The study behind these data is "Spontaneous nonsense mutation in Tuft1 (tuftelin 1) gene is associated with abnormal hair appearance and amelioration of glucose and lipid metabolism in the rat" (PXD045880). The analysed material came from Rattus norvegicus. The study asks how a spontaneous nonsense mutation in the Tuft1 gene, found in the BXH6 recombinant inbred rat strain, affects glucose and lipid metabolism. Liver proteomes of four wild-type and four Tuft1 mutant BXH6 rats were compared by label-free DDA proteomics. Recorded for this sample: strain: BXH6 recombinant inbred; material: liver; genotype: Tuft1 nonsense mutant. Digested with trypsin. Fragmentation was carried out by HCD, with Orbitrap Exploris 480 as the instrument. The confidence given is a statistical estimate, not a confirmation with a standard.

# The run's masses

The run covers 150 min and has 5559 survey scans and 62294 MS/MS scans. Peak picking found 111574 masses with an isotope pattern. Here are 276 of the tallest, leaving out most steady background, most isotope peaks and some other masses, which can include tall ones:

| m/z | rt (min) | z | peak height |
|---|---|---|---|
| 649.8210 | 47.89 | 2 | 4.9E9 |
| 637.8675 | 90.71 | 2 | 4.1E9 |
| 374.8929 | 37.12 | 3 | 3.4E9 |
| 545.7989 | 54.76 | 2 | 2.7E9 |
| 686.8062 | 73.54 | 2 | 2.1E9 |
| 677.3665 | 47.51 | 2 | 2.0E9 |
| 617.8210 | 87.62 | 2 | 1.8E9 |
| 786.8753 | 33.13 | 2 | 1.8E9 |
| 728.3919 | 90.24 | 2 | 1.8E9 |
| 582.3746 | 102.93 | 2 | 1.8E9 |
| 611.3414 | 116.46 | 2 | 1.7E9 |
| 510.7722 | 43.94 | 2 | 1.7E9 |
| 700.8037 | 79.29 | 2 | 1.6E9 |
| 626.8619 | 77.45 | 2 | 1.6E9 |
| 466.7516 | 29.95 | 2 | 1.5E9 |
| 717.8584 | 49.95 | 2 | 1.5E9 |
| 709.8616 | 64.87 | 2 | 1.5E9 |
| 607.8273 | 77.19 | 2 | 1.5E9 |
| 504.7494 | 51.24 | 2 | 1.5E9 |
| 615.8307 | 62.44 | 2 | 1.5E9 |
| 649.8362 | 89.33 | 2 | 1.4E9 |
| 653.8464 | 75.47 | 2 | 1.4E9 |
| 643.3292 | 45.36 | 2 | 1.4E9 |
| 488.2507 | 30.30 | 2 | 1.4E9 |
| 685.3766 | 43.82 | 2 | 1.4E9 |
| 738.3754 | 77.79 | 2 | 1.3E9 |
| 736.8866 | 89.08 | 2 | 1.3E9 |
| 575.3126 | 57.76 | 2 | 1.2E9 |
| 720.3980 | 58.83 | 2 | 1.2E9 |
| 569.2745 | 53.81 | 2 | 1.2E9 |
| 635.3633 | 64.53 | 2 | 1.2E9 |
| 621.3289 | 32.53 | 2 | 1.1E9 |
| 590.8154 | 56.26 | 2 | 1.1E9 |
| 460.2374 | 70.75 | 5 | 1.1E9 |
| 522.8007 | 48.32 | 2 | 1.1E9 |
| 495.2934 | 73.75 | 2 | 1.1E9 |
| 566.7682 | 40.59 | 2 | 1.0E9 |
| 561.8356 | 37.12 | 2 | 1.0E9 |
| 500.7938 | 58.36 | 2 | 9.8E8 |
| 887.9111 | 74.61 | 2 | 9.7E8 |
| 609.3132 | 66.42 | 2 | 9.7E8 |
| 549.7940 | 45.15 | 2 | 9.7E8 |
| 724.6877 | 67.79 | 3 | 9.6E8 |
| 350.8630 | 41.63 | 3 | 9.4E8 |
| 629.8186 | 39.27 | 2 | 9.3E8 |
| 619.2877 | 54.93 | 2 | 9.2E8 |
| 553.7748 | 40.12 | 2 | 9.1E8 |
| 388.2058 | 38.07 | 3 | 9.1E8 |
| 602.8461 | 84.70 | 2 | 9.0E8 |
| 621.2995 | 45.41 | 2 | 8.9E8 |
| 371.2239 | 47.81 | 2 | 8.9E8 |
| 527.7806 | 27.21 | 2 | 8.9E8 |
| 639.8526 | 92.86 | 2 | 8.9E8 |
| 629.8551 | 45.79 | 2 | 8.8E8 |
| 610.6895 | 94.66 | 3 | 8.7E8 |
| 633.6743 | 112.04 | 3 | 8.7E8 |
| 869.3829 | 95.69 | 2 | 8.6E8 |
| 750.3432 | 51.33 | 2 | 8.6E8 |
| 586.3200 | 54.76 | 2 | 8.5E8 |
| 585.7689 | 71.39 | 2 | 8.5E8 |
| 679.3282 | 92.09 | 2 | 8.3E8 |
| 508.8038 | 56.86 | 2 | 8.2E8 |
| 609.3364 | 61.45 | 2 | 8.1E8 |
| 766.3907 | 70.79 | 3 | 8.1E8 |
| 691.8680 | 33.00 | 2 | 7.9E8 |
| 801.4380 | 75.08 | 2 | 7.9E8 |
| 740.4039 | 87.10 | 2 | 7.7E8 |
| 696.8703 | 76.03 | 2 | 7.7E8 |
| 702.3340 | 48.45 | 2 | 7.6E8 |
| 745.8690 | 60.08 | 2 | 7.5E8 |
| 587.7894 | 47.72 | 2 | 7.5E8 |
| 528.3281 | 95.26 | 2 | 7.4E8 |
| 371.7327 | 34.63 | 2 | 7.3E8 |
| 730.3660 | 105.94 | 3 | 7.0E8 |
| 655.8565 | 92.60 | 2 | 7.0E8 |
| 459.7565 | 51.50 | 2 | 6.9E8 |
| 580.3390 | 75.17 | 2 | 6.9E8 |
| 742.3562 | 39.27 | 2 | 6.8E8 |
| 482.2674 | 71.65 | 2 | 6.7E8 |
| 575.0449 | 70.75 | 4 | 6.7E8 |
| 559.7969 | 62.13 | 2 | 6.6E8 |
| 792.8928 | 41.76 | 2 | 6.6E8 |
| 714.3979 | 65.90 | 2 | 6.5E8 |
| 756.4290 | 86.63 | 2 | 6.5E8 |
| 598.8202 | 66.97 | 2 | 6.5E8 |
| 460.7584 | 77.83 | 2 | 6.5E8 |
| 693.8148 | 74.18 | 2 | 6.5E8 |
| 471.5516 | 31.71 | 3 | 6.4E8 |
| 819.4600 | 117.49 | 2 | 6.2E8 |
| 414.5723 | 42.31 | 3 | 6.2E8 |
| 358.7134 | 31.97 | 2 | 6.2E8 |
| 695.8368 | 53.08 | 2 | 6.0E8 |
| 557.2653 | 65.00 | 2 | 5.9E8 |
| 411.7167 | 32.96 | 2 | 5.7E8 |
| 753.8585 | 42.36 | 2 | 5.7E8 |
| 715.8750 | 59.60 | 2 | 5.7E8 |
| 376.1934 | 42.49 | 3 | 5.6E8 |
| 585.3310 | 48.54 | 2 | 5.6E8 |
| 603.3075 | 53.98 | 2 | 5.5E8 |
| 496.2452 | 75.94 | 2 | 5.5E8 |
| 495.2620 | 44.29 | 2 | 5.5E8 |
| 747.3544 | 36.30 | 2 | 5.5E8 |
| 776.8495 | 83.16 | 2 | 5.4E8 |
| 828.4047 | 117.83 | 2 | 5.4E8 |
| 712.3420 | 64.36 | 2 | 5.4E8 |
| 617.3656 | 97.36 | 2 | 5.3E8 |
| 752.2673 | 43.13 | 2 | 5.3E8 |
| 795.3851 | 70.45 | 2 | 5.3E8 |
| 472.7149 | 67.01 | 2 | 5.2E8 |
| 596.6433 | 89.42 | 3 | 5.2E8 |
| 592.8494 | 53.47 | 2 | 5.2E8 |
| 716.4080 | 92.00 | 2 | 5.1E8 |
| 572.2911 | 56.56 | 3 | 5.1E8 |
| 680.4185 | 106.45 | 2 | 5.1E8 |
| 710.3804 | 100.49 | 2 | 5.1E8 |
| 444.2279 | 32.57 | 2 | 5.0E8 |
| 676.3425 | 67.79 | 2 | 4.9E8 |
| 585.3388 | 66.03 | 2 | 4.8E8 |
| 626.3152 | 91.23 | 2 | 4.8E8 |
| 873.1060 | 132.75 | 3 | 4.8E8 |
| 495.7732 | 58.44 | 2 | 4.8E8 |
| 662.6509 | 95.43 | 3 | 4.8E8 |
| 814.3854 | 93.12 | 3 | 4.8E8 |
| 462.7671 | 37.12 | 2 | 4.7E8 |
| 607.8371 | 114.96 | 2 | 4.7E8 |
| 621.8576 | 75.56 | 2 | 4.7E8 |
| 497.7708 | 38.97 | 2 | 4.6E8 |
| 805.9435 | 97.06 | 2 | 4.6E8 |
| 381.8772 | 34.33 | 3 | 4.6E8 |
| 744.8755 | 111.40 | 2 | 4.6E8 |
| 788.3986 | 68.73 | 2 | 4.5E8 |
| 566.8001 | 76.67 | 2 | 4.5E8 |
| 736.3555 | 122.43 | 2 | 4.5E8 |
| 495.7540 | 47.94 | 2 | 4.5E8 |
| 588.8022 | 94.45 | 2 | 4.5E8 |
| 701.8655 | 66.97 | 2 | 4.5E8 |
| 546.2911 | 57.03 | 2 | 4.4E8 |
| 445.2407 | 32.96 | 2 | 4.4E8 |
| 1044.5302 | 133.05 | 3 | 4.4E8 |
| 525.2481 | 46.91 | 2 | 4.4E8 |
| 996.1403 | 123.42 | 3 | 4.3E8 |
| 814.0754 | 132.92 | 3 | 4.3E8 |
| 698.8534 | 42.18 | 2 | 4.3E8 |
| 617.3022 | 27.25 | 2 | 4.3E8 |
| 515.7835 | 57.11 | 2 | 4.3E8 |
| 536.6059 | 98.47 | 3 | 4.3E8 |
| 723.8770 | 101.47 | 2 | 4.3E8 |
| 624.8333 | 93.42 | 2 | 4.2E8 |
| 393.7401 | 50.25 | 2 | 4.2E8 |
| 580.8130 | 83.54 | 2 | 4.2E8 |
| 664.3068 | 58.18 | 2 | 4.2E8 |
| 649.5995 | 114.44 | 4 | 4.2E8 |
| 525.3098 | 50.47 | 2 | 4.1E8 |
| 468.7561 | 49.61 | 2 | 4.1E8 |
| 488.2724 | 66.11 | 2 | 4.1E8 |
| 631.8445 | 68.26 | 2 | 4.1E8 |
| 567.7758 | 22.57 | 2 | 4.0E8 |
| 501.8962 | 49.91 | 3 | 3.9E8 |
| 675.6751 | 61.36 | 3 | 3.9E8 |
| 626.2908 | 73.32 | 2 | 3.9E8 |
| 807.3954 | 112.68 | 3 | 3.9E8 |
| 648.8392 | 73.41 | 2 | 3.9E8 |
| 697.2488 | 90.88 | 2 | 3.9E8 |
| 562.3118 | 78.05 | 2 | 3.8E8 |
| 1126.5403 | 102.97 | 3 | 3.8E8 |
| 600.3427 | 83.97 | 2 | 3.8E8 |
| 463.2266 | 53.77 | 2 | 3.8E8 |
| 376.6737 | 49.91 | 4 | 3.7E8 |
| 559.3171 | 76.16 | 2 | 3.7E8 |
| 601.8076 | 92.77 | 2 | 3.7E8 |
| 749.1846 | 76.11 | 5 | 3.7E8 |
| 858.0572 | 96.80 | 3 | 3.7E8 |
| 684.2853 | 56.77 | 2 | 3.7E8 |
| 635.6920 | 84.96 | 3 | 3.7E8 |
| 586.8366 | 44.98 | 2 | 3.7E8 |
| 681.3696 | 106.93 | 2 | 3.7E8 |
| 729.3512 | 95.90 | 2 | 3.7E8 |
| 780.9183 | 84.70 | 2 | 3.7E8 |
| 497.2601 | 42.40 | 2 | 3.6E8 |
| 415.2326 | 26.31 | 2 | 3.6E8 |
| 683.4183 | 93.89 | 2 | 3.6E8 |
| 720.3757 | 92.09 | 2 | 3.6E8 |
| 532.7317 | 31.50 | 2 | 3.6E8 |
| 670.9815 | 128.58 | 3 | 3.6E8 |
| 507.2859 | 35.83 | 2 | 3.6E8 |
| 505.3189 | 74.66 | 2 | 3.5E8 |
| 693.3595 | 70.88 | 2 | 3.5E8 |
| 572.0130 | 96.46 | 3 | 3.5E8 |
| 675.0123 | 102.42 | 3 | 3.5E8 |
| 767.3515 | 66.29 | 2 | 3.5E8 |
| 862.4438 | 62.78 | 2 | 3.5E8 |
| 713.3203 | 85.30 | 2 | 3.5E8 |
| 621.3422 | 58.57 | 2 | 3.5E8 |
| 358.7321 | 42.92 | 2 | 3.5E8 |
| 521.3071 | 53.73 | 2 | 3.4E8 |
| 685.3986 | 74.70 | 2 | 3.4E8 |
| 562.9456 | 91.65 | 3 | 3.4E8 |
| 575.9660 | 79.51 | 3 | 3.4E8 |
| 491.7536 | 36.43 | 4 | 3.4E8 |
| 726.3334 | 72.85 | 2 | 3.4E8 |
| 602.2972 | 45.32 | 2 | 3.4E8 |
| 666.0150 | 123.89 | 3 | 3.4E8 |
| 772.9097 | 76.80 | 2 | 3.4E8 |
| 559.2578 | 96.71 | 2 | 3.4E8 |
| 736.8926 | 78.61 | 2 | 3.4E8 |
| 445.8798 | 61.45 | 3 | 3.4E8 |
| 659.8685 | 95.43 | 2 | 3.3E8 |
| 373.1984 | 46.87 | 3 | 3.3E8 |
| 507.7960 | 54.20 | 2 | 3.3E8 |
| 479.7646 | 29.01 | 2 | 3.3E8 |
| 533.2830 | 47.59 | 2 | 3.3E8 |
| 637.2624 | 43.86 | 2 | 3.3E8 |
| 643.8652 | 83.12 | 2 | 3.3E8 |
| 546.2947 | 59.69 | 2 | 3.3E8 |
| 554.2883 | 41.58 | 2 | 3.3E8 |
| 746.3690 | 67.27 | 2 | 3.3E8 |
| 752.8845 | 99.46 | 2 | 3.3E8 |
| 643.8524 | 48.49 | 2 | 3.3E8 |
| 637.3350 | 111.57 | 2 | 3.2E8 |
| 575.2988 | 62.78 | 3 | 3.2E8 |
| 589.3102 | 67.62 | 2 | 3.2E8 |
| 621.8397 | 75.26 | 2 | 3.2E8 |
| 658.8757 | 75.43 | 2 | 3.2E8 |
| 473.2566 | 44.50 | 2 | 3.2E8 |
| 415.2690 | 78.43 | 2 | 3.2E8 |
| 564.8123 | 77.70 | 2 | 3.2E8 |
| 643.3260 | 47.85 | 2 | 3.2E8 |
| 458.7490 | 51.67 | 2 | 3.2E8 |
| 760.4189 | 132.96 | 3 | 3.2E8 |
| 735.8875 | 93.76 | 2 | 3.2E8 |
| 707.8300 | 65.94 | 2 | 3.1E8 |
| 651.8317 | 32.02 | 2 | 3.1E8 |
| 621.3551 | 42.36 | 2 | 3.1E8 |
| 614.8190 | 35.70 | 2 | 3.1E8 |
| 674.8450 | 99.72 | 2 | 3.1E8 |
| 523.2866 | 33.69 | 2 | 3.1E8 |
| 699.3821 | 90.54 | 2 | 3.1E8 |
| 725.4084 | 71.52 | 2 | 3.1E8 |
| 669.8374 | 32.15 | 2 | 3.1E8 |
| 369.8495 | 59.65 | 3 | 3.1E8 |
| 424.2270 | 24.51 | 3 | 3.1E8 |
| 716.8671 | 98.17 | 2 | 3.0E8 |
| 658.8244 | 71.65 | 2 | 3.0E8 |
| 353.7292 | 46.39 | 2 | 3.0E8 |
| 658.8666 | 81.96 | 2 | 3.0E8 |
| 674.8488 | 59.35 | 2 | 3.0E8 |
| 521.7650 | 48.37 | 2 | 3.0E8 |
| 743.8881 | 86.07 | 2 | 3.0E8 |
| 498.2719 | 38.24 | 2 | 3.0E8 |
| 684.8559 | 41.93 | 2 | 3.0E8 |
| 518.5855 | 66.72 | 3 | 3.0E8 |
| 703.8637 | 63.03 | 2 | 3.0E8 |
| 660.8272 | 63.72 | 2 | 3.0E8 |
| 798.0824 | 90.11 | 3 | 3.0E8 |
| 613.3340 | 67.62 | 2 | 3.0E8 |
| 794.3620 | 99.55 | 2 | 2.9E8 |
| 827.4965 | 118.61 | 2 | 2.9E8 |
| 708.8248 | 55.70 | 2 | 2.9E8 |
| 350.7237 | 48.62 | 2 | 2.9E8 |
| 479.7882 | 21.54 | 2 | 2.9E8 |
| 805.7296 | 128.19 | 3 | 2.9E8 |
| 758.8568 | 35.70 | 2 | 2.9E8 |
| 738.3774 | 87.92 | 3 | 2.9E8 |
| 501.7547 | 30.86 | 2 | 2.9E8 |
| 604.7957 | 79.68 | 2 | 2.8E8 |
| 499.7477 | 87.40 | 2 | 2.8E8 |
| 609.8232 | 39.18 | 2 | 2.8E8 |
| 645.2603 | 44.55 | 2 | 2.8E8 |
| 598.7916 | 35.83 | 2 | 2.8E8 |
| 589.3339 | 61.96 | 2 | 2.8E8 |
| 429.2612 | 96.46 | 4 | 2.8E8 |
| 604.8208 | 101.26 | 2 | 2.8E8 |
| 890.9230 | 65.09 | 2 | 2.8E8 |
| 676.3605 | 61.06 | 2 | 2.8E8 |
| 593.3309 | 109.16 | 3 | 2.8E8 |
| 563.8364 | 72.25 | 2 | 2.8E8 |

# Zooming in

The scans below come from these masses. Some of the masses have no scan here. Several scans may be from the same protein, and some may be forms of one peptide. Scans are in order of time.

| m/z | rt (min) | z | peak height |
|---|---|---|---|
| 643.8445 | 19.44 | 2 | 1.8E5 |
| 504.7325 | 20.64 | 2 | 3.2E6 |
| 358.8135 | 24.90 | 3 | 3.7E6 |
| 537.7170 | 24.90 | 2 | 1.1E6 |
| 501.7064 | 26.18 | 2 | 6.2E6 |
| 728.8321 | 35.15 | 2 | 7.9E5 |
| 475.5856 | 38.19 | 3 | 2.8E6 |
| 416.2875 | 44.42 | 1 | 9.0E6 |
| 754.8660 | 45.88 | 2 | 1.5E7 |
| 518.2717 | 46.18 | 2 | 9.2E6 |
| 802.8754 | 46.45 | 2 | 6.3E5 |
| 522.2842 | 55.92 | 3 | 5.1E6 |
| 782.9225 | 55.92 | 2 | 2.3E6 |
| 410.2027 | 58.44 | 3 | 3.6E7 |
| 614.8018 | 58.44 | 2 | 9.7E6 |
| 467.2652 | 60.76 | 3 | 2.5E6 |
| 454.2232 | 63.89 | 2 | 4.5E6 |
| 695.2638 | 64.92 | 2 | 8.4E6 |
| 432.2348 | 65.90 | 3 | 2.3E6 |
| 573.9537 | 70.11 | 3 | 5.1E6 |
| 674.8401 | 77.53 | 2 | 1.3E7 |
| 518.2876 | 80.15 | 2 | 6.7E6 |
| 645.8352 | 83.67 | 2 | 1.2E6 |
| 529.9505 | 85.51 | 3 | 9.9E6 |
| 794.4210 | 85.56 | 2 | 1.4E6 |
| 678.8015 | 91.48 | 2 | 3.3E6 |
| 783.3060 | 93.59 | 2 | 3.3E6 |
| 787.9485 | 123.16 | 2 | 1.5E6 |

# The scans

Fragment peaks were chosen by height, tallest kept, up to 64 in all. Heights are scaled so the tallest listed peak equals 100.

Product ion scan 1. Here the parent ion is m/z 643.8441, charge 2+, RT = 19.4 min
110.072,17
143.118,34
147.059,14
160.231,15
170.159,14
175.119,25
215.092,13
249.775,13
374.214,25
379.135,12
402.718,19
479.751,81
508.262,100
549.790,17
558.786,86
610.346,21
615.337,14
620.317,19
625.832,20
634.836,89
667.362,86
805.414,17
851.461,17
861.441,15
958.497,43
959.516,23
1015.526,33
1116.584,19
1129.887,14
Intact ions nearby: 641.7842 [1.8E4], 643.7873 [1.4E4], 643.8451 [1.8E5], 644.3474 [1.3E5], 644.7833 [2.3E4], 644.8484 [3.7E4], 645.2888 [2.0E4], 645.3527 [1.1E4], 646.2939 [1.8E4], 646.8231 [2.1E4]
Assignment: GLTGPGHGHVAAGR (0.99)
Protein: Scaffold attachment factor B2 (Safb2, A0A8I6AJV7)
Fragment matches:
110.072 → imm H
143.118 → a2
175.119 → y1
374.214 → y4
402.718 → y8^2+
479.751 → y10^2+
508.262 → y11^2+
549.790 → y12-H2O^2+
558.786 → y12^2+
610.346 → y6
615.337 → y13^2+
620.317 → b7
634.836 → precursor-H2O^2+
667.362 → y7
861.441 → y9
958.497 → y10
1015.526 → y11
1116.584 → y12

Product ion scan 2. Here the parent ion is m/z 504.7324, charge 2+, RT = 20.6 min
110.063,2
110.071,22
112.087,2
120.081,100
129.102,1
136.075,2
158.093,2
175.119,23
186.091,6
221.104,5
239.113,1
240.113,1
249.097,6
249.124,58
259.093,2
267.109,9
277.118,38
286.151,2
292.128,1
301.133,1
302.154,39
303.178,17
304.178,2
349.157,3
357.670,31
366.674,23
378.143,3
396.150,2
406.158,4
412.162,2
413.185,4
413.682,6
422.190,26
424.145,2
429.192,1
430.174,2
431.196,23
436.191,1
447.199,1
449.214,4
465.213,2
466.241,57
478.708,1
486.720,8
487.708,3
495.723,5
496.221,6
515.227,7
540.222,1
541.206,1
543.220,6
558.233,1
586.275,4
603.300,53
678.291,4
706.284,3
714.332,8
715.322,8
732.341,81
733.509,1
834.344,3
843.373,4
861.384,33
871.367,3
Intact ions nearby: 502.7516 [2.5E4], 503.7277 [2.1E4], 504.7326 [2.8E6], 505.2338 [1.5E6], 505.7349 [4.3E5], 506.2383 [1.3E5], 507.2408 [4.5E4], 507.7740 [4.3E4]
Assignment: FEEHYQR (0.99)
Protein: Sulfotransferase 1E1 (Sult1e1, P52844)
Fragment matches:
110.071 → imm H
112.087 → imm R-NH3
120.081 → imm F
136.075 → imm Y
158.093 → y1-NH3
175.119 → y1
239.113 → internal EH-CO
249.097 → internal EH-H2O
249.124 → a2
259.093 → internal EE
267.109 → internal EH
277.118 → b2
286.151 → y2-NH3
292.128 → internal YQ
302.154 → y4^2+
303.178 → y2
357.670 → y5-H2O^2+
366.674 → y5^2+
378.143 → internal EEH-H2O
396.150 → internal EEH
406.158 → b3
412.162 → internal EHY-H2O
422.190 → y6-H2O^2+
430.174 → internal EHY
431.196 → y6^2+
449.214 → y3-NH3
466.241 → y3
495.723 → precursor-H2O^2+
496.221 → precursor-NH3^2+
515.227 → a4
543.220 → b4
558.233 → internal EHYQ
586.275 → y4-NH3
603.300 → y4
678.291 → a5
706.284 → b5
714.332 → y5-H2O
715.322 → y5-NH3
732.341 → y5
834.344 → b6
843.373 → y6-H2O
861.384 → y6

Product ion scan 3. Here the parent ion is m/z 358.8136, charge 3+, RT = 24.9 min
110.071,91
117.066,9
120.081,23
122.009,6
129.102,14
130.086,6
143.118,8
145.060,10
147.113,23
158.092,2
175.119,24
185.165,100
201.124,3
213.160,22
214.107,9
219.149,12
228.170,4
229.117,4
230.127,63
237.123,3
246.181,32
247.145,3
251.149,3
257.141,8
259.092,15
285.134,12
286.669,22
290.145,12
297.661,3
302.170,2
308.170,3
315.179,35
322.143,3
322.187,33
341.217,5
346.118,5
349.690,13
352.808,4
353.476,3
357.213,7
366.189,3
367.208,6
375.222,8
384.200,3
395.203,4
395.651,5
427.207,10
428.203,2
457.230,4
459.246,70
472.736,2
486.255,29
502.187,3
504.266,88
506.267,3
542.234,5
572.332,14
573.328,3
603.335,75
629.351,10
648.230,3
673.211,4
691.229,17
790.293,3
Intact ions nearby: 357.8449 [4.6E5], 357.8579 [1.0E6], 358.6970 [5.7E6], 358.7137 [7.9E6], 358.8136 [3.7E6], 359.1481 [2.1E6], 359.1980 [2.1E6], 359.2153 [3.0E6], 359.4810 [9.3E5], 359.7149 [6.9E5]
Assignment: HFVC(mmts)DHDR (0.99)
Protein: Prolow-density lipoprotein receptor-related protein 1 (Lrp1, G3V928)
Fragment matches:
110.071 → imm H
120.081 → imm F
158.092 → y1-NH3
175.119 → y1
214.107 → y3^2+
257.141 → a2
285.134 → b2
290.145 → y2
346.118 → y5^2+
352.808 → precursor-H2O^3+
366.189 → b3-H2O
384.200 → b3
395.651 → y6^2+
427.207 → y3
542.234 → y4
648.230 → b5
673.211 → y5-H2O
691.229 → y5
790.293 → y6

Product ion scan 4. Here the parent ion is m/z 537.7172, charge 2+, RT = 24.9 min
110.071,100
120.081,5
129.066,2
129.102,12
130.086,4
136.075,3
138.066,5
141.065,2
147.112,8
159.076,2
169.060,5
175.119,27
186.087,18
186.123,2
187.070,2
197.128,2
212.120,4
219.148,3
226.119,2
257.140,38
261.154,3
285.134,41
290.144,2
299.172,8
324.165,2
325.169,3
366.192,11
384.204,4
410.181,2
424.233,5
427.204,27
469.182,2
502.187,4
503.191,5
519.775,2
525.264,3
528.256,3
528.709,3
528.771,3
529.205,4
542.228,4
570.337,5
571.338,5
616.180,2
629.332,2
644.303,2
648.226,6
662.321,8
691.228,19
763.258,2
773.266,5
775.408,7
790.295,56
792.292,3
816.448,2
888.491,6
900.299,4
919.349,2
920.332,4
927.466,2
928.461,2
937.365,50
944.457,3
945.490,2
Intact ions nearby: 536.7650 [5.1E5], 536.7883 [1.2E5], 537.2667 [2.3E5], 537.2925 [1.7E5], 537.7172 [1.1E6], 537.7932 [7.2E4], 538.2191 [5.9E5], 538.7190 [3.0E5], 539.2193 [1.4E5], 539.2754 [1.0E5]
The same neutral mass as scan 3, at another charge and at about the same time. Recurring here: scan 3's b3, b5, y1, y2, y3, y4, y5 and y6.
Assignment: HFVC(mmts)DHDR (0.99)
Protein: Prolow-density lipoprotein receptor-related protein 1 (Lrp1, G3V928)
Fragment matches:
110.071 → imm H
120.081 → imm F
175.119 → y1
257.140 → a2
285.134 → b2
290.144 → y2
366.192 → b3-H2O
384.204 → b3
410.181 → y3-NH3
427.204 → y3
469.182 → y7^2+
528.709 → precursor-H2O^2+
529.205 → precursor-NH3^2+
542.228 → y4
648.226 → b5
691.228 → y5
773.266 → y6-NH3
790.295 → y6
919.349 → y7-H2O
920.332 → y7-NH3
937.365 → y7
Probable second peptide in the scan: GQLIHTYNK (2+), giving y1 147.112, b2 186.087, y2 261.154, b3 299.172, y4 525.264, y5 662.321, y6 775.408, y7 888.491, b8 927.466

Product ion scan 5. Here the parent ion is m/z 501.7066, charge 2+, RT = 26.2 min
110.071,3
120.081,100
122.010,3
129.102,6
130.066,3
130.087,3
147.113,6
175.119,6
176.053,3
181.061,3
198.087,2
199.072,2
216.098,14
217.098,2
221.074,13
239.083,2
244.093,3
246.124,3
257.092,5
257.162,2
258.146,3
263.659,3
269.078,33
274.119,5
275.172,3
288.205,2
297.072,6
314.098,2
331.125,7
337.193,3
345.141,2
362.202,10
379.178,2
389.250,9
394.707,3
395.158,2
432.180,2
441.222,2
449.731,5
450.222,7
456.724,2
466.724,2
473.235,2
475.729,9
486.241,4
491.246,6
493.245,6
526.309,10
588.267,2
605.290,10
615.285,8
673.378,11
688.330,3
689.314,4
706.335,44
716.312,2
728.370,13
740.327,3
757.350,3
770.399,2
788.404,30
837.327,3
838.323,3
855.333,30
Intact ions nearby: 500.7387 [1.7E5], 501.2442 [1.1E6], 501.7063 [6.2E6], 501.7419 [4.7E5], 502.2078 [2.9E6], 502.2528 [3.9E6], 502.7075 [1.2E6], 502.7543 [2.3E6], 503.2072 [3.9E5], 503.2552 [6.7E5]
Assignment: FC(mmts)TNESQK (0.99)
Protein: Phospholysine phosphohistidine inorganic pyrophosphate phosphatase (Lhpp, Q5I0D5)
Fragment matches:
120.081 → imm F
129.102 → y1-H2O
130.087 → y1-NH3
147.113 → y1
244.093 → internal NE
246.124 → y4^2+
257.162 → y2-H2O
258.146 → y2-NH3
269.078 → a2
275.172 → y2
297.072 → b2
345.141 → internal TNE
362.202 → y3
473.235 → y4-H2O
491.246 → y4
588.267 → y5-NH3
605.290 → y5
688.330 → y6-H2O
689.314 → y6-NH3
706.335 → y6
837.327 → y7-H2O
838.323 → y7-H2O iso1
855.333 → y7
Probable second peptide in the scan: SQDFHTLR (2+), giving y1 175.119, b2 216.098, y2 288.205, b3 331.125, y3 389.250, y4 526.309, y5 673.378, y6 788.404

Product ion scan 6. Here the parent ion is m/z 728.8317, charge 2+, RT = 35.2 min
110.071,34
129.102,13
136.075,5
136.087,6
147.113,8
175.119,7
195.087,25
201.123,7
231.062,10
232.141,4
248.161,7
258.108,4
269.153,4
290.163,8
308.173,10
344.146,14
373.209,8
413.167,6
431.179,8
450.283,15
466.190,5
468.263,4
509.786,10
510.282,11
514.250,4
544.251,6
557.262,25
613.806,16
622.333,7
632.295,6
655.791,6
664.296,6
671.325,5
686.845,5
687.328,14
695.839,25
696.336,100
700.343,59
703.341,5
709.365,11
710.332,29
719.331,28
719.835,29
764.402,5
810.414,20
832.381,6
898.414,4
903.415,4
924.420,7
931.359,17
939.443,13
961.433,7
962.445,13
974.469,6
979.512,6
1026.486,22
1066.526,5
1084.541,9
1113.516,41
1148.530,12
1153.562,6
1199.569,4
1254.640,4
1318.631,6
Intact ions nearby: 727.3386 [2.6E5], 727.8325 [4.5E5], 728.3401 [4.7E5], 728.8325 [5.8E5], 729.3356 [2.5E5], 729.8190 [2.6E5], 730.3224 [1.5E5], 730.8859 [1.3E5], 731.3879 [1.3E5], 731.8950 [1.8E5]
Assignment: DDISSETSGDFRK (0.99)
Protein: Annexin A3 (Anxa3, P14669)
Fragment matches:
129.102 → y1-H2O
147.113 → y1
231.062 → b2
344.146 → b3
413.167 → b4-H2O
431.179 → b4
450.283 → y3
557.262 → y10^2+
613.806 → y11^2+
622.333 → y5
671.325 → y12^2+
709.365 → y6
719.835 → precursor-H2O^2+
810.414 → y7
939.443 → y8
1026.486 → y9
1113.516 → y10

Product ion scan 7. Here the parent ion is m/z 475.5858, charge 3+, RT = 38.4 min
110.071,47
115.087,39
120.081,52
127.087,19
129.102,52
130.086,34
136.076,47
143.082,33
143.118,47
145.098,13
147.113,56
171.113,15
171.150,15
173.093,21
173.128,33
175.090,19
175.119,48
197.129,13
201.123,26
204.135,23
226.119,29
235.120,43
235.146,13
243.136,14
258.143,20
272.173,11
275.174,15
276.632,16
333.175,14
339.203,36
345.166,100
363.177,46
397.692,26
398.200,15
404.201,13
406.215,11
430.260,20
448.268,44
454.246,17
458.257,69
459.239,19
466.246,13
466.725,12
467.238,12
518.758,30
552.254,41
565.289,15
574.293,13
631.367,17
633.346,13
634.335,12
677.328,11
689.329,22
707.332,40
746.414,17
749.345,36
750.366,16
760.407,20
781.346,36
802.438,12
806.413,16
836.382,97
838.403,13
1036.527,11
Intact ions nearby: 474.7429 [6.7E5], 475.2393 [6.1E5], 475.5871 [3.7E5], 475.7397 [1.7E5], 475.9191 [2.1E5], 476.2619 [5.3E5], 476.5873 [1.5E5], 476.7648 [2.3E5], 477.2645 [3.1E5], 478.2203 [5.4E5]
Assignment: EREHLEIELEK (0.98)
Protein: Kinectin 1 (Ktn1, A0A8I6A4W2)
Fragment matches:
110.071 → imm H
129.102 → y1-H2O
130.086 → y1-NH3
147.113 → y1
258.143 → y2-H2O
276.632 → b4^2+
333.175 → b5^2+
397.692 → b6^2+
518.758 → b8^2+
552.254 → b4
631.367 → y5
760.407 → y6

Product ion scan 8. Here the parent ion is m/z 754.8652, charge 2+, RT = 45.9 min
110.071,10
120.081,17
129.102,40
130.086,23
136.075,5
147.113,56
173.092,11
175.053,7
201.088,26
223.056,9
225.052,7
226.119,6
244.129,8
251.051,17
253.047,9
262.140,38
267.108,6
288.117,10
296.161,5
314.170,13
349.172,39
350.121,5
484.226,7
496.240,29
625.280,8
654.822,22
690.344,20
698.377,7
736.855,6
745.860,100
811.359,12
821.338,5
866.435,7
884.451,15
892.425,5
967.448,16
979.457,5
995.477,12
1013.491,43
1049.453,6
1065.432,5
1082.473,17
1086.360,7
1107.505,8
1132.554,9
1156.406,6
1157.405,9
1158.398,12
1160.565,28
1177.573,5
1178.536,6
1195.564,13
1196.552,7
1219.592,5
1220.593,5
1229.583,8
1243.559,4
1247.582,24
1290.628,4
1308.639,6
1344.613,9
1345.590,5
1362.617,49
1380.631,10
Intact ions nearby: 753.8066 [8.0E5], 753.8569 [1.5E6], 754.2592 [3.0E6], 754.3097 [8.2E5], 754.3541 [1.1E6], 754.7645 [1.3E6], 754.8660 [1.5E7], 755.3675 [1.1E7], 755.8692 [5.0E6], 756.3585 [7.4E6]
Assignment: EALIDRGEEFSDK (0.99)
Protein: Cytochrome P450 2C70 (Cyp2c70, P19225)
Fragment matches:
120.081 → imm F
129.102 → y1-H2O
130.086 → y1-NH3
147.113 → y1
173.092 → a2
201.088 → b2
244.129 → y2-H2O
262.140 → y2
296.161 → b3-H2O
314.170 → b3
349.172 → y3
484.226 → y8^2+
496.240 → y4
625.280 → y5
654.822 → y11^2+
690.344 → y12^2+
698.377 → b6
745.860 → precursor-H2O^2+
811.359 → y7
866.435 → b8-H2O
884.451 → b8
967.448 → y8
995.477 → b9-H2O
1013.491 → b9
1065.432 → y9-NH3
1082.473 → y9
1160.565 → b10
1178.536 → y10-NH3
1195.564 → y10
1219.592 → a11
1220.593 → a11 iso1
1229.583 → b11-H2O
1247.582 → b11
1290.628 → y11-H2O
1308.639 → y11
1344.613 → b12-H2O
1345.590 → b12-NH3
1362.617 → b12

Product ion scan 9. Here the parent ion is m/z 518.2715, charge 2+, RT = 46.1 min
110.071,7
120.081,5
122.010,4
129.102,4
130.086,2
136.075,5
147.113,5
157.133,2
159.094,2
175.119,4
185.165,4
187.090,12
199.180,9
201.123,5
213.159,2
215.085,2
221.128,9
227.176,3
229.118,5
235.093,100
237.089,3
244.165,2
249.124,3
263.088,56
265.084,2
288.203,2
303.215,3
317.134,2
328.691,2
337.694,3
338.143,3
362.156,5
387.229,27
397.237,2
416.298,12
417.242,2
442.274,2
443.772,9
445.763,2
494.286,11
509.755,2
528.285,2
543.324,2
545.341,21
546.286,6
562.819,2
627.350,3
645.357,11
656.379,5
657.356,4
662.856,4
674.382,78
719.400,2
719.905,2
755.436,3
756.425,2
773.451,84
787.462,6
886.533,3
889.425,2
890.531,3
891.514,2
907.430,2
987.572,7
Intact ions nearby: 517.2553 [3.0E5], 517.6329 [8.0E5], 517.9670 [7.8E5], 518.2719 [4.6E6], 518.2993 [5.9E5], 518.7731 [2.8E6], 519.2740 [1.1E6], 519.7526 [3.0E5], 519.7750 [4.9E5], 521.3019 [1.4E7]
Assignment: C(mmts)LVEELRK (0.99)
Protein: Cytochrome P450 2C7 (Cyp2c7, P05179) (or a close relative)
Fragment matches:
122.010 → a1
129.102 → y1-H2O
130.086 → y1-NH3
147.113 → y1
185.165 → internal LV-CO
201.123 → internal VE-CO
213.159 → internal LV
229.118 → internal VE
235.093 → a2
263.088 → b2
303.215 → y2
328.691 → y5-H2O^2+
337.694 → y5^2+
362.156 → b3
387.229 → y6^2+
416.298 → y3
443.772 → y7^2+
509.755 → precursor-NH3^2+
545.341 → y4
657.356 → y5-NH3
674.382 → y5
755.436 → y6-H2O
756.425 → y6-NH3
773.451 → y6
886.533 → y7
889.425 → b7

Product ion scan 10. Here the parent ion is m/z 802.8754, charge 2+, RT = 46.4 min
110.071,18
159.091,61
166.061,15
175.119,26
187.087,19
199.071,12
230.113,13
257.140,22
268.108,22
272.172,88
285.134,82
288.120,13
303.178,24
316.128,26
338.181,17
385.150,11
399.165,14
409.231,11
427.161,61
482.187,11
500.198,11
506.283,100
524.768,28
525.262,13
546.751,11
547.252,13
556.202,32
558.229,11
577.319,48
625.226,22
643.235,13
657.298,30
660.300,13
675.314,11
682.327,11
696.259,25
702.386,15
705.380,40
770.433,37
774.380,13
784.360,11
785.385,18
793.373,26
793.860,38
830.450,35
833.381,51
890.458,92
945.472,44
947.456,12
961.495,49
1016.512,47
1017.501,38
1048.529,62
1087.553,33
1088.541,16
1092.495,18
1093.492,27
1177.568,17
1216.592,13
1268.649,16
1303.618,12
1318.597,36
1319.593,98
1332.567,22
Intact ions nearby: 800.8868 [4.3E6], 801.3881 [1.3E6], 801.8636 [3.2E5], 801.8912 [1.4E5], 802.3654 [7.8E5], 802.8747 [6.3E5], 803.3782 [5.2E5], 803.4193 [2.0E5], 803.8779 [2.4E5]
Assignment: ETASEAADGAAQASGLR (0.90)
Protein: Nucleoprotein TPR (Tpr, A0A8L2UNA6)
Fragment matches:
175.119 → y1
500.198 → b5-H2O
702.386 → y7
830.450 → y9
945.472 → y10
1016.512 → y11
1087.553 → y12
1216.592 → y13
1303.618 → y14

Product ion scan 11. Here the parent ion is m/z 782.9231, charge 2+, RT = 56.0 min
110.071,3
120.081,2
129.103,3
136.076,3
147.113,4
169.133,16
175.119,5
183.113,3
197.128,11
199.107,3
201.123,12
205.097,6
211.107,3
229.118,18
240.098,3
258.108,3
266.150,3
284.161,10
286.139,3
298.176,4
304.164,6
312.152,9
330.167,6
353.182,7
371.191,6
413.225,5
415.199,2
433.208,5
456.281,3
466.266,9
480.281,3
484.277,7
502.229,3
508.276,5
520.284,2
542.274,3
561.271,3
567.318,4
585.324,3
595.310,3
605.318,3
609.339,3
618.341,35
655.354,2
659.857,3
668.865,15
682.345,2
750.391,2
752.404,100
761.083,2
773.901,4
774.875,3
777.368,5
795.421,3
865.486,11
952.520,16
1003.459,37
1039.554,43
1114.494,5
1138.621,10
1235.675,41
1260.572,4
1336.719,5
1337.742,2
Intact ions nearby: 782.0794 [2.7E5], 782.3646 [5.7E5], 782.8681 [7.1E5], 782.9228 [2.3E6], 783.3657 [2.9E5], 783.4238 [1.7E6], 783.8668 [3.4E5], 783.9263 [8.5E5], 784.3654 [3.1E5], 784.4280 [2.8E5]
Assignment: EVTPVSSIPIETHR (0.99)
Protein: Endoplasmic reticulum transmembrane helix translocase (Atp13a1, A6KAB6)
Fragment matches:
110.071 → imm H
169.133 → internal PV-CO
175.119 → y1
197.128 → internal PV
199.107 → internal TP
201.123 → a2
211.107 → b2-H2O
229.118 → b2
266.150 → internal PVS-H2O
284.161 → internal PVS
298.176 → internal VTP
312.152 → b3-H2O
330.167 → b3
371.191 → internal PVSS
413.225 → y3
484.277 → internal PVSSI
508.276 → b5-H2O
520.284 → y9^2+
542.274 → y4
595.310 → b6-H2O
609.339 → y11-H2O^2+
618.341 → y11^2+
655.354 → y5
659.857 → y12-H2O^2+
668.865 → y12^2+
682.345 → b7-H2O
752.404 → y6
795.421 → b8-H2O
865.486 → y7
952.520 → y8
1039.554 → y9
1138.621 → y10
1235.675 → y11
1336.719 → y12
Probable second peptide in the scan: FGVEQPEGDEDLTK (2+), giving y1 147.113, b2 205.097, b3 304.164, b4 433.208, b5 561.271, y5 605.318, y7 777.368, y9 1003.459

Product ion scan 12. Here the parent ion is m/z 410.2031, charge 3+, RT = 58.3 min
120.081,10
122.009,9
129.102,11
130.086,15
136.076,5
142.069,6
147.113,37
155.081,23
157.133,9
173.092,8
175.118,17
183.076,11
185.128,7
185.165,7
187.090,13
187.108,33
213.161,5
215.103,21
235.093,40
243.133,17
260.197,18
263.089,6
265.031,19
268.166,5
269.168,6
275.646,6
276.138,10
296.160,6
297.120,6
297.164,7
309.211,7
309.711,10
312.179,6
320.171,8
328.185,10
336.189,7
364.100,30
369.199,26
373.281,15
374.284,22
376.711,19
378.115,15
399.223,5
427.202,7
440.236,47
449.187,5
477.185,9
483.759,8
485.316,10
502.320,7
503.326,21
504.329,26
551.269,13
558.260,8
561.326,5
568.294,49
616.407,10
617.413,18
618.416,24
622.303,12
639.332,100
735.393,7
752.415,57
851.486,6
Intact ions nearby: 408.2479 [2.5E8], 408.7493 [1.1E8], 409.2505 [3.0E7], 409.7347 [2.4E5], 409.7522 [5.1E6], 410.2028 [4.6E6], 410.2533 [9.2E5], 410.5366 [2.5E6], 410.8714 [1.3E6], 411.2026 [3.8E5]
Assignment: LC(mmts)DVLAQAGHR (0.99)
Protein: Sulfite oxidase, mitochondrial (Suox, Q07116)
Fragment matches:
157.133 → internal LA-CO
175.118 → y1
185.128 → internal LA
185.165 → internal VL-CO
187.108 → internal DV-CO
213.161 → internal VL
215.103 → internal DV
235.093 → a2
263.089 → b2
265.031 → internal C(mmts)D
276.138 → y5-NH3^2+
312.179 → y2
320.171 → y6^2+
328.185 → internal DVL
364.100 → internal C(mmts)DV
369.199 → y3
376.711 → y7^2+
378.115 → b3
399.223 → internal DVLA
440.236 → y4
449.187 → a4
477.185 → b4
483.759 → y9^2+
551.269 → y5-NH3
558.260 → y10^2+
568.294 → y5
622.303 → y6-NH3
639.332 → y6
735.393 → y7-NH3
752.415 → y7
851.486 → y8

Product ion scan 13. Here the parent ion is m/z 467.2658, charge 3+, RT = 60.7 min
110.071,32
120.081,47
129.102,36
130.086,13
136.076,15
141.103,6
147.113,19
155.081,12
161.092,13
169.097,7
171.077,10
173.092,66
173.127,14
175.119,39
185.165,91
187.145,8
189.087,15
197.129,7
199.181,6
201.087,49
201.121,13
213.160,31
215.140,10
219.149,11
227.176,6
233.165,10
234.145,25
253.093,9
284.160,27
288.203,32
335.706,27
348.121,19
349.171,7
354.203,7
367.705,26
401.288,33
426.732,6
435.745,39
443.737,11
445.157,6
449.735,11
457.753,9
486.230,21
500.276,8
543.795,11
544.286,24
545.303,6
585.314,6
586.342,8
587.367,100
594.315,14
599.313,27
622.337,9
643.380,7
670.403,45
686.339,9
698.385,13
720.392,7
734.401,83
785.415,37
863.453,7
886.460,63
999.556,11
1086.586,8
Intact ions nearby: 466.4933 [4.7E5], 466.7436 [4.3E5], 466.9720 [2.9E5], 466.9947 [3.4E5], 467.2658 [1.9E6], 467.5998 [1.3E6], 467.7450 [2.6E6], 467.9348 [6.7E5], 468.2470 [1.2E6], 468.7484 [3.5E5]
Assignment: VLTSLTSVLHDSK (0.99)
Protein: Cytochrome P450 2C7 (Cyp2c7, P05179) (or a close relative)
Fragment matches:
110.071 → imm H
129.102 → y1-H2O
130.086 → y1-NH3
147.113 → y1
185.165 → a2
213.160 → b2
234.145 → y2
349.171 → y3
443.737 → y8^2+
486.230 → y4
500.276 → y9^2+
543.795 → y10^2+
585.314 → y11-H2O^2+
594.315 → y11^2+
599.313 → y5
698.385 → y6
785.415 → y7
886.460 → y8
999.556 → y9
1086.586 → y10
Probable second peptide in the scan: AEM(ox)WLIR (2+), giving y1 175.119, b2 201.087, y2 288.203, b3 348.121, y3 401.288, y4 587.367, y5 734.401

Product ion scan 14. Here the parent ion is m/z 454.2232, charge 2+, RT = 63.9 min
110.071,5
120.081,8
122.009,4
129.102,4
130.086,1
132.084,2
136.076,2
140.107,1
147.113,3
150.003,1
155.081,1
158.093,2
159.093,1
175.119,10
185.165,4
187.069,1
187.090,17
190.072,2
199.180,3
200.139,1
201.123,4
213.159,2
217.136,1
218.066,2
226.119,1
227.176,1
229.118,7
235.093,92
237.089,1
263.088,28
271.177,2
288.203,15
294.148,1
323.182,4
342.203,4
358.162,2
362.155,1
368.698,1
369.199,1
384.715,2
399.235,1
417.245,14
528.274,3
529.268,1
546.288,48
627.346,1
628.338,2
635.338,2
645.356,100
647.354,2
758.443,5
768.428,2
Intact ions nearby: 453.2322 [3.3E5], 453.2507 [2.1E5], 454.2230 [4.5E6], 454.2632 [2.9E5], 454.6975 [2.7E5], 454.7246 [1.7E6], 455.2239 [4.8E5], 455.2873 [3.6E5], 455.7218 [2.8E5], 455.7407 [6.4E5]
Against scan 9, this peptide measures about 128.10 Da lighter. The peaks in common include that scan's b2 and b3. Moved by the same mass: scan 9's y2 to 175.119 (y1 here), y3 to 288.203 (y2 here), y4 to 417.245 (y3 here), y5 to 546.288 (y4 here), y6 to 645.356 (y5 here).
Assignment: C(mmts)LVEELR (0.99)
Protein: Cytochrome P450 2C7 (Cyp2c7, P05179) (or a close relative)
Fragment matches:
122.009 → a1
158.093 → y1-NH3
175.119 → y1
185.165 → internal LV-CO
201.123 → internal VE-CO
213.159 → internal LV
229.118 → internal VE
235.093 → a2
263.088 → b2
271.177 → y2-NH3
288.203 → y2
323.182 → y5^2+
342.203 → internal LVE
358.162 → internal VEE
362.155 → b3
399.235 → y3-H2O
417.245 → y3
528.274 → y4-H2O
546.288 → y4
627.346 → y5-H2O
645.356 → y5
758.443 → y6

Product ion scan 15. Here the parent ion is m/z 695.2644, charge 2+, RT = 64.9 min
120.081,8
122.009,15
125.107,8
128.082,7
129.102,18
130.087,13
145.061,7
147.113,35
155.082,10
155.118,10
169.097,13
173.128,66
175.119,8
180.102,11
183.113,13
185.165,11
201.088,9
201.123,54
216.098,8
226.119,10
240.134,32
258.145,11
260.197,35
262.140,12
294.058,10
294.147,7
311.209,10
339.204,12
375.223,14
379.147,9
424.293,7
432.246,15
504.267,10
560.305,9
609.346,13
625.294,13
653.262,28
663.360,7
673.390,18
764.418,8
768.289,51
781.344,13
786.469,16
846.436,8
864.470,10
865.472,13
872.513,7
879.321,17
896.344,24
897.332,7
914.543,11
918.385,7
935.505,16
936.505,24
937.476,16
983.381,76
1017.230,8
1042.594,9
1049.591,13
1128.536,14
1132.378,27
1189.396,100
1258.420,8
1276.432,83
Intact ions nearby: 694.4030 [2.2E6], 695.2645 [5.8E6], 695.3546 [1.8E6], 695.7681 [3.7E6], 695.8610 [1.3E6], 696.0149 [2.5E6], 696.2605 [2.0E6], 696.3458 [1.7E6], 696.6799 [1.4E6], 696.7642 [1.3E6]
Assignment: LSGC(mmts)SQDC(mmts)EDLK (0.99)
Protein: Prolow-density lipoprotein receptor-related protein 1 (Lrp1, G3V928)
Fragment matches:
129.102 → y1-H2O
130.087 → y1-NH3
145.061 → internal SG
147.113 → y1
173.128 → a2
183.113 → b2-H2O
201.123 → b2
216.098 → internal SQ
240.134 → b3-H2O
258.145 → b3
260.197 → y2
294.058 → internal SGC(mmts)
375.223 → y3
504.267 → y4
653.262 → y5
768.289 → y6
879.321 → y7-NH3
896.344 → y7
983.381 → y8
1132.378 → y9
1189.396 → y10
1258.420 → y11-H2O
1276.432 → y11

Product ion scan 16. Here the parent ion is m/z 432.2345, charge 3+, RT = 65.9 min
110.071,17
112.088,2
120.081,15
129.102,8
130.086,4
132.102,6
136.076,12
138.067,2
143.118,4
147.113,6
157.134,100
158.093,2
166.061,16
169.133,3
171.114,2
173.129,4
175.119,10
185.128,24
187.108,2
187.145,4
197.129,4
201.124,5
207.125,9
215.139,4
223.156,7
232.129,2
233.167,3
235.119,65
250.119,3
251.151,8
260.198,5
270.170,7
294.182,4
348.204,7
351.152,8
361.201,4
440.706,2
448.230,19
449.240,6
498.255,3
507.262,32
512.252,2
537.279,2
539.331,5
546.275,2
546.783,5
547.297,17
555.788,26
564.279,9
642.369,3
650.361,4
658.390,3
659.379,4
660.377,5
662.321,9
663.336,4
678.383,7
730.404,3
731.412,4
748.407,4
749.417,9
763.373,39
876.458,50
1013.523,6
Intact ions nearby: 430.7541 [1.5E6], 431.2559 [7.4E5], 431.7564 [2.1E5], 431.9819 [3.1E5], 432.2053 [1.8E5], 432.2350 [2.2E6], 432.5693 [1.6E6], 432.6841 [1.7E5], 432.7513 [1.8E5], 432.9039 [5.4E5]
Assignment: ALPHITDVSWR (0.99)
Protein: COMM domain-containing protein 3 (Commd3, Q6P9U3)
Fragment matches:
110.071 → imm H
112.088 → imm R-NH3
157.134 → a2
158.093 → y1-NH3
175.119 → y1
185.128 → b2
187.108 → internal VS
187.145 → internal IT-CO
197.129 → internal IT-H2O
207.125 → internal PH-CO
215.139 → internal IT
223.156 → internal HI-CO
235.119 → internal PH
251.151 → internal HI
348.204 → internal LPH
361.201 → y2
448.230 → y3
498.255 → y8-H2O^2+
507.262 → y8^2+
546.783 → y9-H2O^2+
547.297 → y4
555.788 → y9^2+
564.279 → internal PHITD
662.321 → y5
748.407 → b7
763.373 → y6
876.458 → y7
1013.523 → y8

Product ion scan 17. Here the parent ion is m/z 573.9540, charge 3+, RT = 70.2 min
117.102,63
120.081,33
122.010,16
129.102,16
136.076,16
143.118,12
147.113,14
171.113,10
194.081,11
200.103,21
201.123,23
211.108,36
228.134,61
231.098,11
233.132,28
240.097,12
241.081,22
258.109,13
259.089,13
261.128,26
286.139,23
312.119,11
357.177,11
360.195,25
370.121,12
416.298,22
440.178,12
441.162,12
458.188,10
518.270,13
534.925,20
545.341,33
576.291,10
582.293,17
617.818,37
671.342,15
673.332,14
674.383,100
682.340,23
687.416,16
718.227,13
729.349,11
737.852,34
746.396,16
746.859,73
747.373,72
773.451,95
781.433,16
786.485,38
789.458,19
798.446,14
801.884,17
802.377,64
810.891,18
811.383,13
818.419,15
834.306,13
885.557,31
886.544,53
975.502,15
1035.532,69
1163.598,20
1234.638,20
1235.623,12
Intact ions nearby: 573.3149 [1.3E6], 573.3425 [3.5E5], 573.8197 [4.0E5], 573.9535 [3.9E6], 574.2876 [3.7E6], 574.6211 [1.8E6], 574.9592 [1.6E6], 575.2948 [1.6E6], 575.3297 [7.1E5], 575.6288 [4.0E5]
Against scan 9, the neutral mass is about 684.31 Da heavier. The peaks in common include scan 9's y1, y3, y4, y5, y6 and y7.
Assignment: VQEEAQC(mmts)LVEELRK (0.99)
Protein: Cytochrome P450 2C7 (Cyp2c7, P05179)
Fragment matches:
129.102 → y1-H2O
147.113 → y1
200.103 → internal AQ
211.108 → b2-NH3
228.134 → b2
240.097 → internal QE-H2O
258.109 → internal QE
357.177 → b3
416.298 → y3
458.188 → internal QEEA
518.270 → y8^2+
545.341 → y4
617.818 → y10^2+
673.332 → y11-H2O^2+
674.383 → y5
682.340 → y11^2+
737.852 → y12-H2O^2+
746.859 → y12^2+
773.451 → y6
801.884 → y13-H2O^2+
802.377 → y13-NH3^2+
810.891 → y13^2+
834.306 → b7
886.544 → y7
1035.532 → y8
1163.598 → y9
1234.638 → y10

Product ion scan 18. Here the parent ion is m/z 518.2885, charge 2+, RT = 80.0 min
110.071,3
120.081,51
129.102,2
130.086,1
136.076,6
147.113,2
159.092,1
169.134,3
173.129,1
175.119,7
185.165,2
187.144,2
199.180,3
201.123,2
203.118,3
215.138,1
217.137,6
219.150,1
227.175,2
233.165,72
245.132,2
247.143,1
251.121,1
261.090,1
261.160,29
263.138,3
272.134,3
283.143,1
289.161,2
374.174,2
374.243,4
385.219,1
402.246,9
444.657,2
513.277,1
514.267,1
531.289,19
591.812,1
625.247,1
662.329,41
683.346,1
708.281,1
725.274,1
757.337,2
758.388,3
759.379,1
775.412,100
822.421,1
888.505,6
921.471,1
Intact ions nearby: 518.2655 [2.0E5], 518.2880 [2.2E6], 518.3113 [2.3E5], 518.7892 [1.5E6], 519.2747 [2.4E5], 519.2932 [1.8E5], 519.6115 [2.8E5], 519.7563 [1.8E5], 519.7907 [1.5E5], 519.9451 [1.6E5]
Assignment: FILMEINR (0.99)
Protein: Cytochrome P450 2C70 (Cyp2c70, P19225)
Fragment matches:
120.081 → imm F
175.119 → y1
199.180 → internal IL-CO
217.137 → internal LM-CO
227.175 → internal IL
233.165 → a2
245.132 → internal LM
261.090 → internal ME
261.160 → b2
272.134 → y2-NH3
289.161 → y2
374.174 → internal LME
374.243 → b3
385.219 → y3-NH3
402.246 → y3
513.277 → y4-H2O
531.289 → y4
662.329 → y5
758.388 → y6-NH3
775.412 → y6
888.505 → y7

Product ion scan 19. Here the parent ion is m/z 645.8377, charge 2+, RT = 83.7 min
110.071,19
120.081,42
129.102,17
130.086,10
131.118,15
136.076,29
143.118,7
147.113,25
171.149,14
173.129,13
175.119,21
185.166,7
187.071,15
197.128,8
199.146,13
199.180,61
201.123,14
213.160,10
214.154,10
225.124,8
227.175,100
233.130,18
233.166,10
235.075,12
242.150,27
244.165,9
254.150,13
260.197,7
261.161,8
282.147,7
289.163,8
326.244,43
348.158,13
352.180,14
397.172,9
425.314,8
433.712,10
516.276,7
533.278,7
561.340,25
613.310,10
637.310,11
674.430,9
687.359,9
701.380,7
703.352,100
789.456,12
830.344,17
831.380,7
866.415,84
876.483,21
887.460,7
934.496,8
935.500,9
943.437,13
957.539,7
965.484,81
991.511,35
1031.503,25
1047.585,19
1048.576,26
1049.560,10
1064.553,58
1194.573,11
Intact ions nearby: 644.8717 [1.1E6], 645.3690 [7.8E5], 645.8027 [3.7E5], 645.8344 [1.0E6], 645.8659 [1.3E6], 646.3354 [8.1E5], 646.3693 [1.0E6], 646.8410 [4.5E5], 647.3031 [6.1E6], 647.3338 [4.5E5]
Assignment: EGIDSDIGPFIK (0.98)
Protein: Tyrosine-protein kinase (Jak1, A6JRN2)
Fragment matches:
120.081 → imm F
129.102 → y1-H2O
130.086 → y1-NH3
147.113 → y1
187.071 → b2
260.197 → y2
282.147 → b3-H2O
397.172 → b4-H2O
561.340 → y5
674.430 → y6
789.456 → y7
876.483 → y8
991.511 → y9

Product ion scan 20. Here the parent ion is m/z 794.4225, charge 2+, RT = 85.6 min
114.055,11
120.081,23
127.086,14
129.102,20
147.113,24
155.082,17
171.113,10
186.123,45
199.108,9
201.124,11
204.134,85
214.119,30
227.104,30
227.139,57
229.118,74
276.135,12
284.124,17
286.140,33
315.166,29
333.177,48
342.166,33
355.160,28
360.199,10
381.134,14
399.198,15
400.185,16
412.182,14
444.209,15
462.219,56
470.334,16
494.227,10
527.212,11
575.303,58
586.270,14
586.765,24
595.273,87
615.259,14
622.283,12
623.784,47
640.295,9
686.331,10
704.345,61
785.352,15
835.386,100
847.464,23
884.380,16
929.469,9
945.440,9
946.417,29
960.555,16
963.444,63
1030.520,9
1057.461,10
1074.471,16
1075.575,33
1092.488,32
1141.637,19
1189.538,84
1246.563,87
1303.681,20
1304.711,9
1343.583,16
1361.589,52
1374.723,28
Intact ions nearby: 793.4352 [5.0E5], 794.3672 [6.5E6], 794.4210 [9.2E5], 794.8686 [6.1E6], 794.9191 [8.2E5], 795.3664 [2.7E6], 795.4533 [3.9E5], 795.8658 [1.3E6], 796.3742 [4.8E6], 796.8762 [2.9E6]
Assignment: NVADIDLSTSVLGQR (0.90)
Protein: 2-Hydroxyacid oxidase 1 (Hao1, B0BNF9)
Fragment matches:
186.123 → a2
214.119 → b2
360.199 → y3
400.185 → b4
847.464 → y8
960.555 → y9
1075.575 → y10
1303.681 → y12
1374.723 → y13

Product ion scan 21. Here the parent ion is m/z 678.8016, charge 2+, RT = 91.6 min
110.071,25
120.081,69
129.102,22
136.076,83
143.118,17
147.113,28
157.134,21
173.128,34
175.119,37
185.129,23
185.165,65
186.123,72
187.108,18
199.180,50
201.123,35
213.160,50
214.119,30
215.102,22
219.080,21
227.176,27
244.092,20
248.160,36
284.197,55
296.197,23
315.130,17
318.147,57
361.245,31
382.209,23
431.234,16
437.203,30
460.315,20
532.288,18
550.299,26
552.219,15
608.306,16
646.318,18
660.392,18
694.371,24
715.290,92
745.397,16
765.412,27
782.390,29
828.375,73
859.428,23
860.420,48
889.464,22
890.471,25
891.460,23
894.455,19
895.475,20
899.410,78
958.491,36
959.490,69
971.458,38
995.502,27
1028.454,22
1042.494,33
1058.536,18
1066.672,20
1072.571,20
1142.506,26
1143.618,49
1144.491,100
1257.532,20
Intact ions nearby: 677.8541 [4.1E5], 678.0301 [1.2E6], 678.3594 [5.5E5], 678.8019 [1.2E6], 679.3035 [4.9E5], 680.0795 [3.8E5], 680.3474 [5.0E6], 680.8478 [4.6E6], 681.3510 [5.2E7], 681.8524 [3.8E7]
Assignment: VDNEAIYDIC(mmts)R (0.99)
Protein: Tubulin alpha-1C chain (Tuba1c, Q6AYZ1) (or a close relative)
Fragment matches:
136.076 → imm Y
175.119 → y1
187.108 → a2
215.102 → b2
315.130 → internal NEA
437.203 → y3
552.219 → y4
715.290 → y5
828.375 → y6
899.410 → y7
1028.454 → y8
1142.506 → y9
1257.532 → y10
Probable second peptide in the scan: NVC(mmts)TEAGMFAIR (2+), giving b2 214.119, y6 694.371, y7 765.412, y8 894.455, y9 995.502, y10 1144.491

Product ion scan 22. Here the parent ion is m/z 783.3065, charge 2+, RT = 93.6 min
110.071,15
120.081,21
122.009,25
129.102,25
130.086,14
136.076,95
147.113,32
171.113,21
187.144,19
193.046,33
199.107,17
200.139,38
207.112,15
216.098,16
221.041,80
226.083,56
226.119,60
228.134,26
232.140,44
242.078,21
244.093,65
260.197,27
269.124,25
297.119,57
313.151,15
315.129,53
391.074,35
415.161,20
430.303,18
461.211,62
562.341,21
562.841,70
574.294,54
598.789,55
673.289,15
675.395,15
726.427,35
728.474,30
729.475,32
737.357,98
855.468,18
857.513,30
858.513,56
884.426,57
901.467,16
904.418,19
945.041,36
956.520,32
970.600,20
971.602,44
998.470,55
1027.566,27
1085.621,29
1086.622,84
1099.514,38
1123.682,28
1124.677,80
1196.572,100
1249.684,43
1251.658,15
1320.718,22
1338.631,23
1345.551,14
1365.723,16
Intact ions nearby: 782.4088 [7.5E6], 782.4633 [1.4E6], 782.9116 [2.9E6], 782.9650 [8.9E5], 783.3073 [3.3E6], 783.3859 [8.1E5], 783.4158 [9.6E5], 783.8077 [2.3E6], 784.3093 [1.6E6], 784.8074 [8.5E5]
Assignment: C(mmts)AC(mmts)PTNFYLGGDGR (0.99)
Protein: Prolow-density lipoprotein receptor-related protein 1 (Lrp1, G3V928)
Fragment matches:
120.081 → imm F
122.009 → a1
136.076 → imm Y
193.046 → a2
221.041 → b2
228.134 → internal LGG
232.140 → y2
313.151 → internal PTN
461.211 → y5
574.294 → y6
598.789 → y11^2+
673.289 → y12^2+
737.357 → y7
884.426 → y8
998.470 → y9
1099.514 → y10
1196.572 → y11
Probable second peptide in the scan: ENAYDLEANLAVLK (2+), giving y1 147.113, b2 244.093, y2 260.197, b3 315.129, y4 430.303, y8 857.513, y9 970.600, y10 1085.621

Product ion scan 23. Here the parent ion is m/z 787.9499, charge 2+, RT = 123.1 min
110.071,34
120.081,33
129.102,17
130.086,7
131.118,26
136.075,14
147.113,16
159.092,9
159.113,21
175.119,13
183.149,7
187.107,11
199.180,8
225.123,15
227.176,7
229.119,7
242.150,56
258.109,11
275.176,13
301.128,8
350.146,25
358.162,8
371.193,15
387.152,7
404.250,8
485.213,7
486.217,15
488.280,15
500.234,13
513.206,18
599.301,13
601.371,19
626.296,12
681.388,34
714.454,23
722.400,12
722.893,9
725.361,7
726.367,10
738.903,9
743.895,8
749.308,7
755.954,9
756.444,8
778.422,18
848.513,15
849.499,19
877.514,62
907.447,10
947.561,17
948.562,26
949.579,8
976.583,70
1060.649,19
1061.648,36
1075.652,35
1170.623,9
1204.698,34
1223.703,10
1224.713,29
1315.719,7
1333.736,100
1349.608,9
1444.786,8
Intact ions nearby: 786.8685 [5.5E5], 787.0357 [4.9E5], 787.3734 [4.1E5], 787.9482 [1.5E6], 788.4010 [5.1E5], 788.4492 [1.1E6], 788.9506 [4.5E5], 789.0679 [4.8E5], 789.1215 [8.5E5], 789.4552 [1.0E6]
Assignment: IQEEVVYLLEALR (0.99)
Protein: Cytochrome P450 2C70 (Cyp2c70, P19225)
Fragment matches:
136.075 → imm Y
175.119 → y1
199.180 → internal LL-CO
225.123 → b2-NH3
227.176 → internal LL
229.119 → internal EV
242.150 → b2
258.109 → internal QE
358.162 → internal EEV
371.193 → b3
387.152 → internal QEE
486.217 → internal QEEV
488.280 → y4
500.234 → b4
599.301 → b5
601.371 → y5
714.454 → y6
722.400 → y12-H2O^2+
722.893 → y12-NH3^2+
877.514 → y7
976.583 → y8
1075.652 → y9
1204.698 → y10
1315.719 → y11-H2O
1333.736 → y11

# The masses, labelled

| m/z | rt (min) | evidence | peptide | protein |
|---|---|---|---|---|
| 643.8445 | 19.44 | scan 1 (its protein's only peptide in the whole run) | GLTGPGHGHVAAGR | Safb2 (rests on one peptide) |
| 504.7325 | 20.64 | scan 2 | FEEHYQR | Sult1e1 |
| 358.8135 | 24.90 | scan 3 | HFVC(mmts)DHDR | Lrp1 |
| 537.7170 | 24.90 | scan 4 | HFVC(mmts)DHDR | Lrp1 |
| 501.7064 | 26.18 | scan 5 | FC(mmts)TNESQK | Lhpp |
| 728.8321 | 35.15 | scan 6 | DDISSETSGDFRK | Anxa3 |
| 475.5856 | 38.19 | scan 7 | EREHLEIELEK | Ktn1 |
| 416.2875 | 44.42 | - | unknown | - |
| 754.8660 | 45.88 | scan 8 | EALIDRGEEFSDK | Cyp2c70 |
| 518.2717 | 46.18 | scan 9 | C(mmts)LVEELRK | Cyp2c7 (or a close relative) |
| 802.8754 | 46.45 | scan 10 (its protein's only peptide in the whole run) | ETASEAADGAAQASGLR | Tpr (rests on one peptide) |
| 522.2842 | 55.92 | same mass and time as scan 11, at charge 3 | EVTPVSSIPIETHR | Atp13a1 |
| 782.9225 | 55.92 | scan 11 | EVTPVSSIPIETHR | Atp13a1 |
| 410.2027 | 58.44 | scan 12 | LC(mmts)DVLAQAGHR | Suox |
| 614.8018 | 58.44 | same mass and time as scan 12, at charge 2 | LC(mmts)DVLAQAGHR | Suox |
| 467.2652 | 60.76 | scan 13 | VLTSLTSVLHDSK | Cyp2c7 (or a close relative) |
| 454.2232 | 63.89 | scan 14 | C(mmts)LVEELR | Cyp2c7 (or a close relative) |
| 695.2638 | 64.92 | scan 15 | LSGC(mmts)SQDC(mmts)EDLK | Lrp1 |
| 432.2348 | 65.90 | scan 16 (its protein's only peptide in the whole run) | ALPHITDVSWR | Commd3 (rests on one peptide) |
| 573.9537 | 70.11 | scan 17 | VQEEAQC(mmts)LVEELRK | Cyp2c7 |
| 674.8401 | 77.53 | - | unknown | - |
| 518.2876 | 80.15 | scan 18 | FILMEINR | Cyp2c70 |
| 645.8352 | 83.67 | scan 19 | EGIDSDIGPFIK | Jak1 |
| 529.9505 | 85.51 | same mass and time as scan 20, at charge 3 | NVADIDLSTSVLGQR | Hao1 |
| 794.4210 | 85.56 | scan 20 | NVADIDLSTSVLGQR | Hao1 |
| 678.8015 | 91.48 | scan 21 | VDNEAIYDIC(mmts)R | Tuba1c (or a close relative) |
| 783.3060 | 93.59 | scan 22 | C(mmts)AC(mmts)PTNFYLGGDGR | Lrp1 |
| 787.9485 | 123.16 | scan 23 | IQEEVVYLLEALR | Cyp2c70 |

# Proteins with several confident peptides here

- Scans 3, 4, 15 and 22: 3 peptides of Prolow-density lipoprotein receptor-related protein 1 (Lrp1, G3V928). These scans cover residues 2835-2842, 2950-2961 and 3316-3329 of its 4545 residues.
- Scans 8, 18 and 23: 3 peptides of Cytochrome P450 2C70 (Cyp2c70, P19225). These scans cover residues 85-97, 145-157 and 242-249 of its 489 residues.
- Scans 9, 13, 14 and 17: 4 peptides of Cytochrome P450 2C7 (Cyp2c7, P05179). These scans cover residues 145-158 and 387-399 of its 490 residues. 3 of the peptides could also come from a close relative.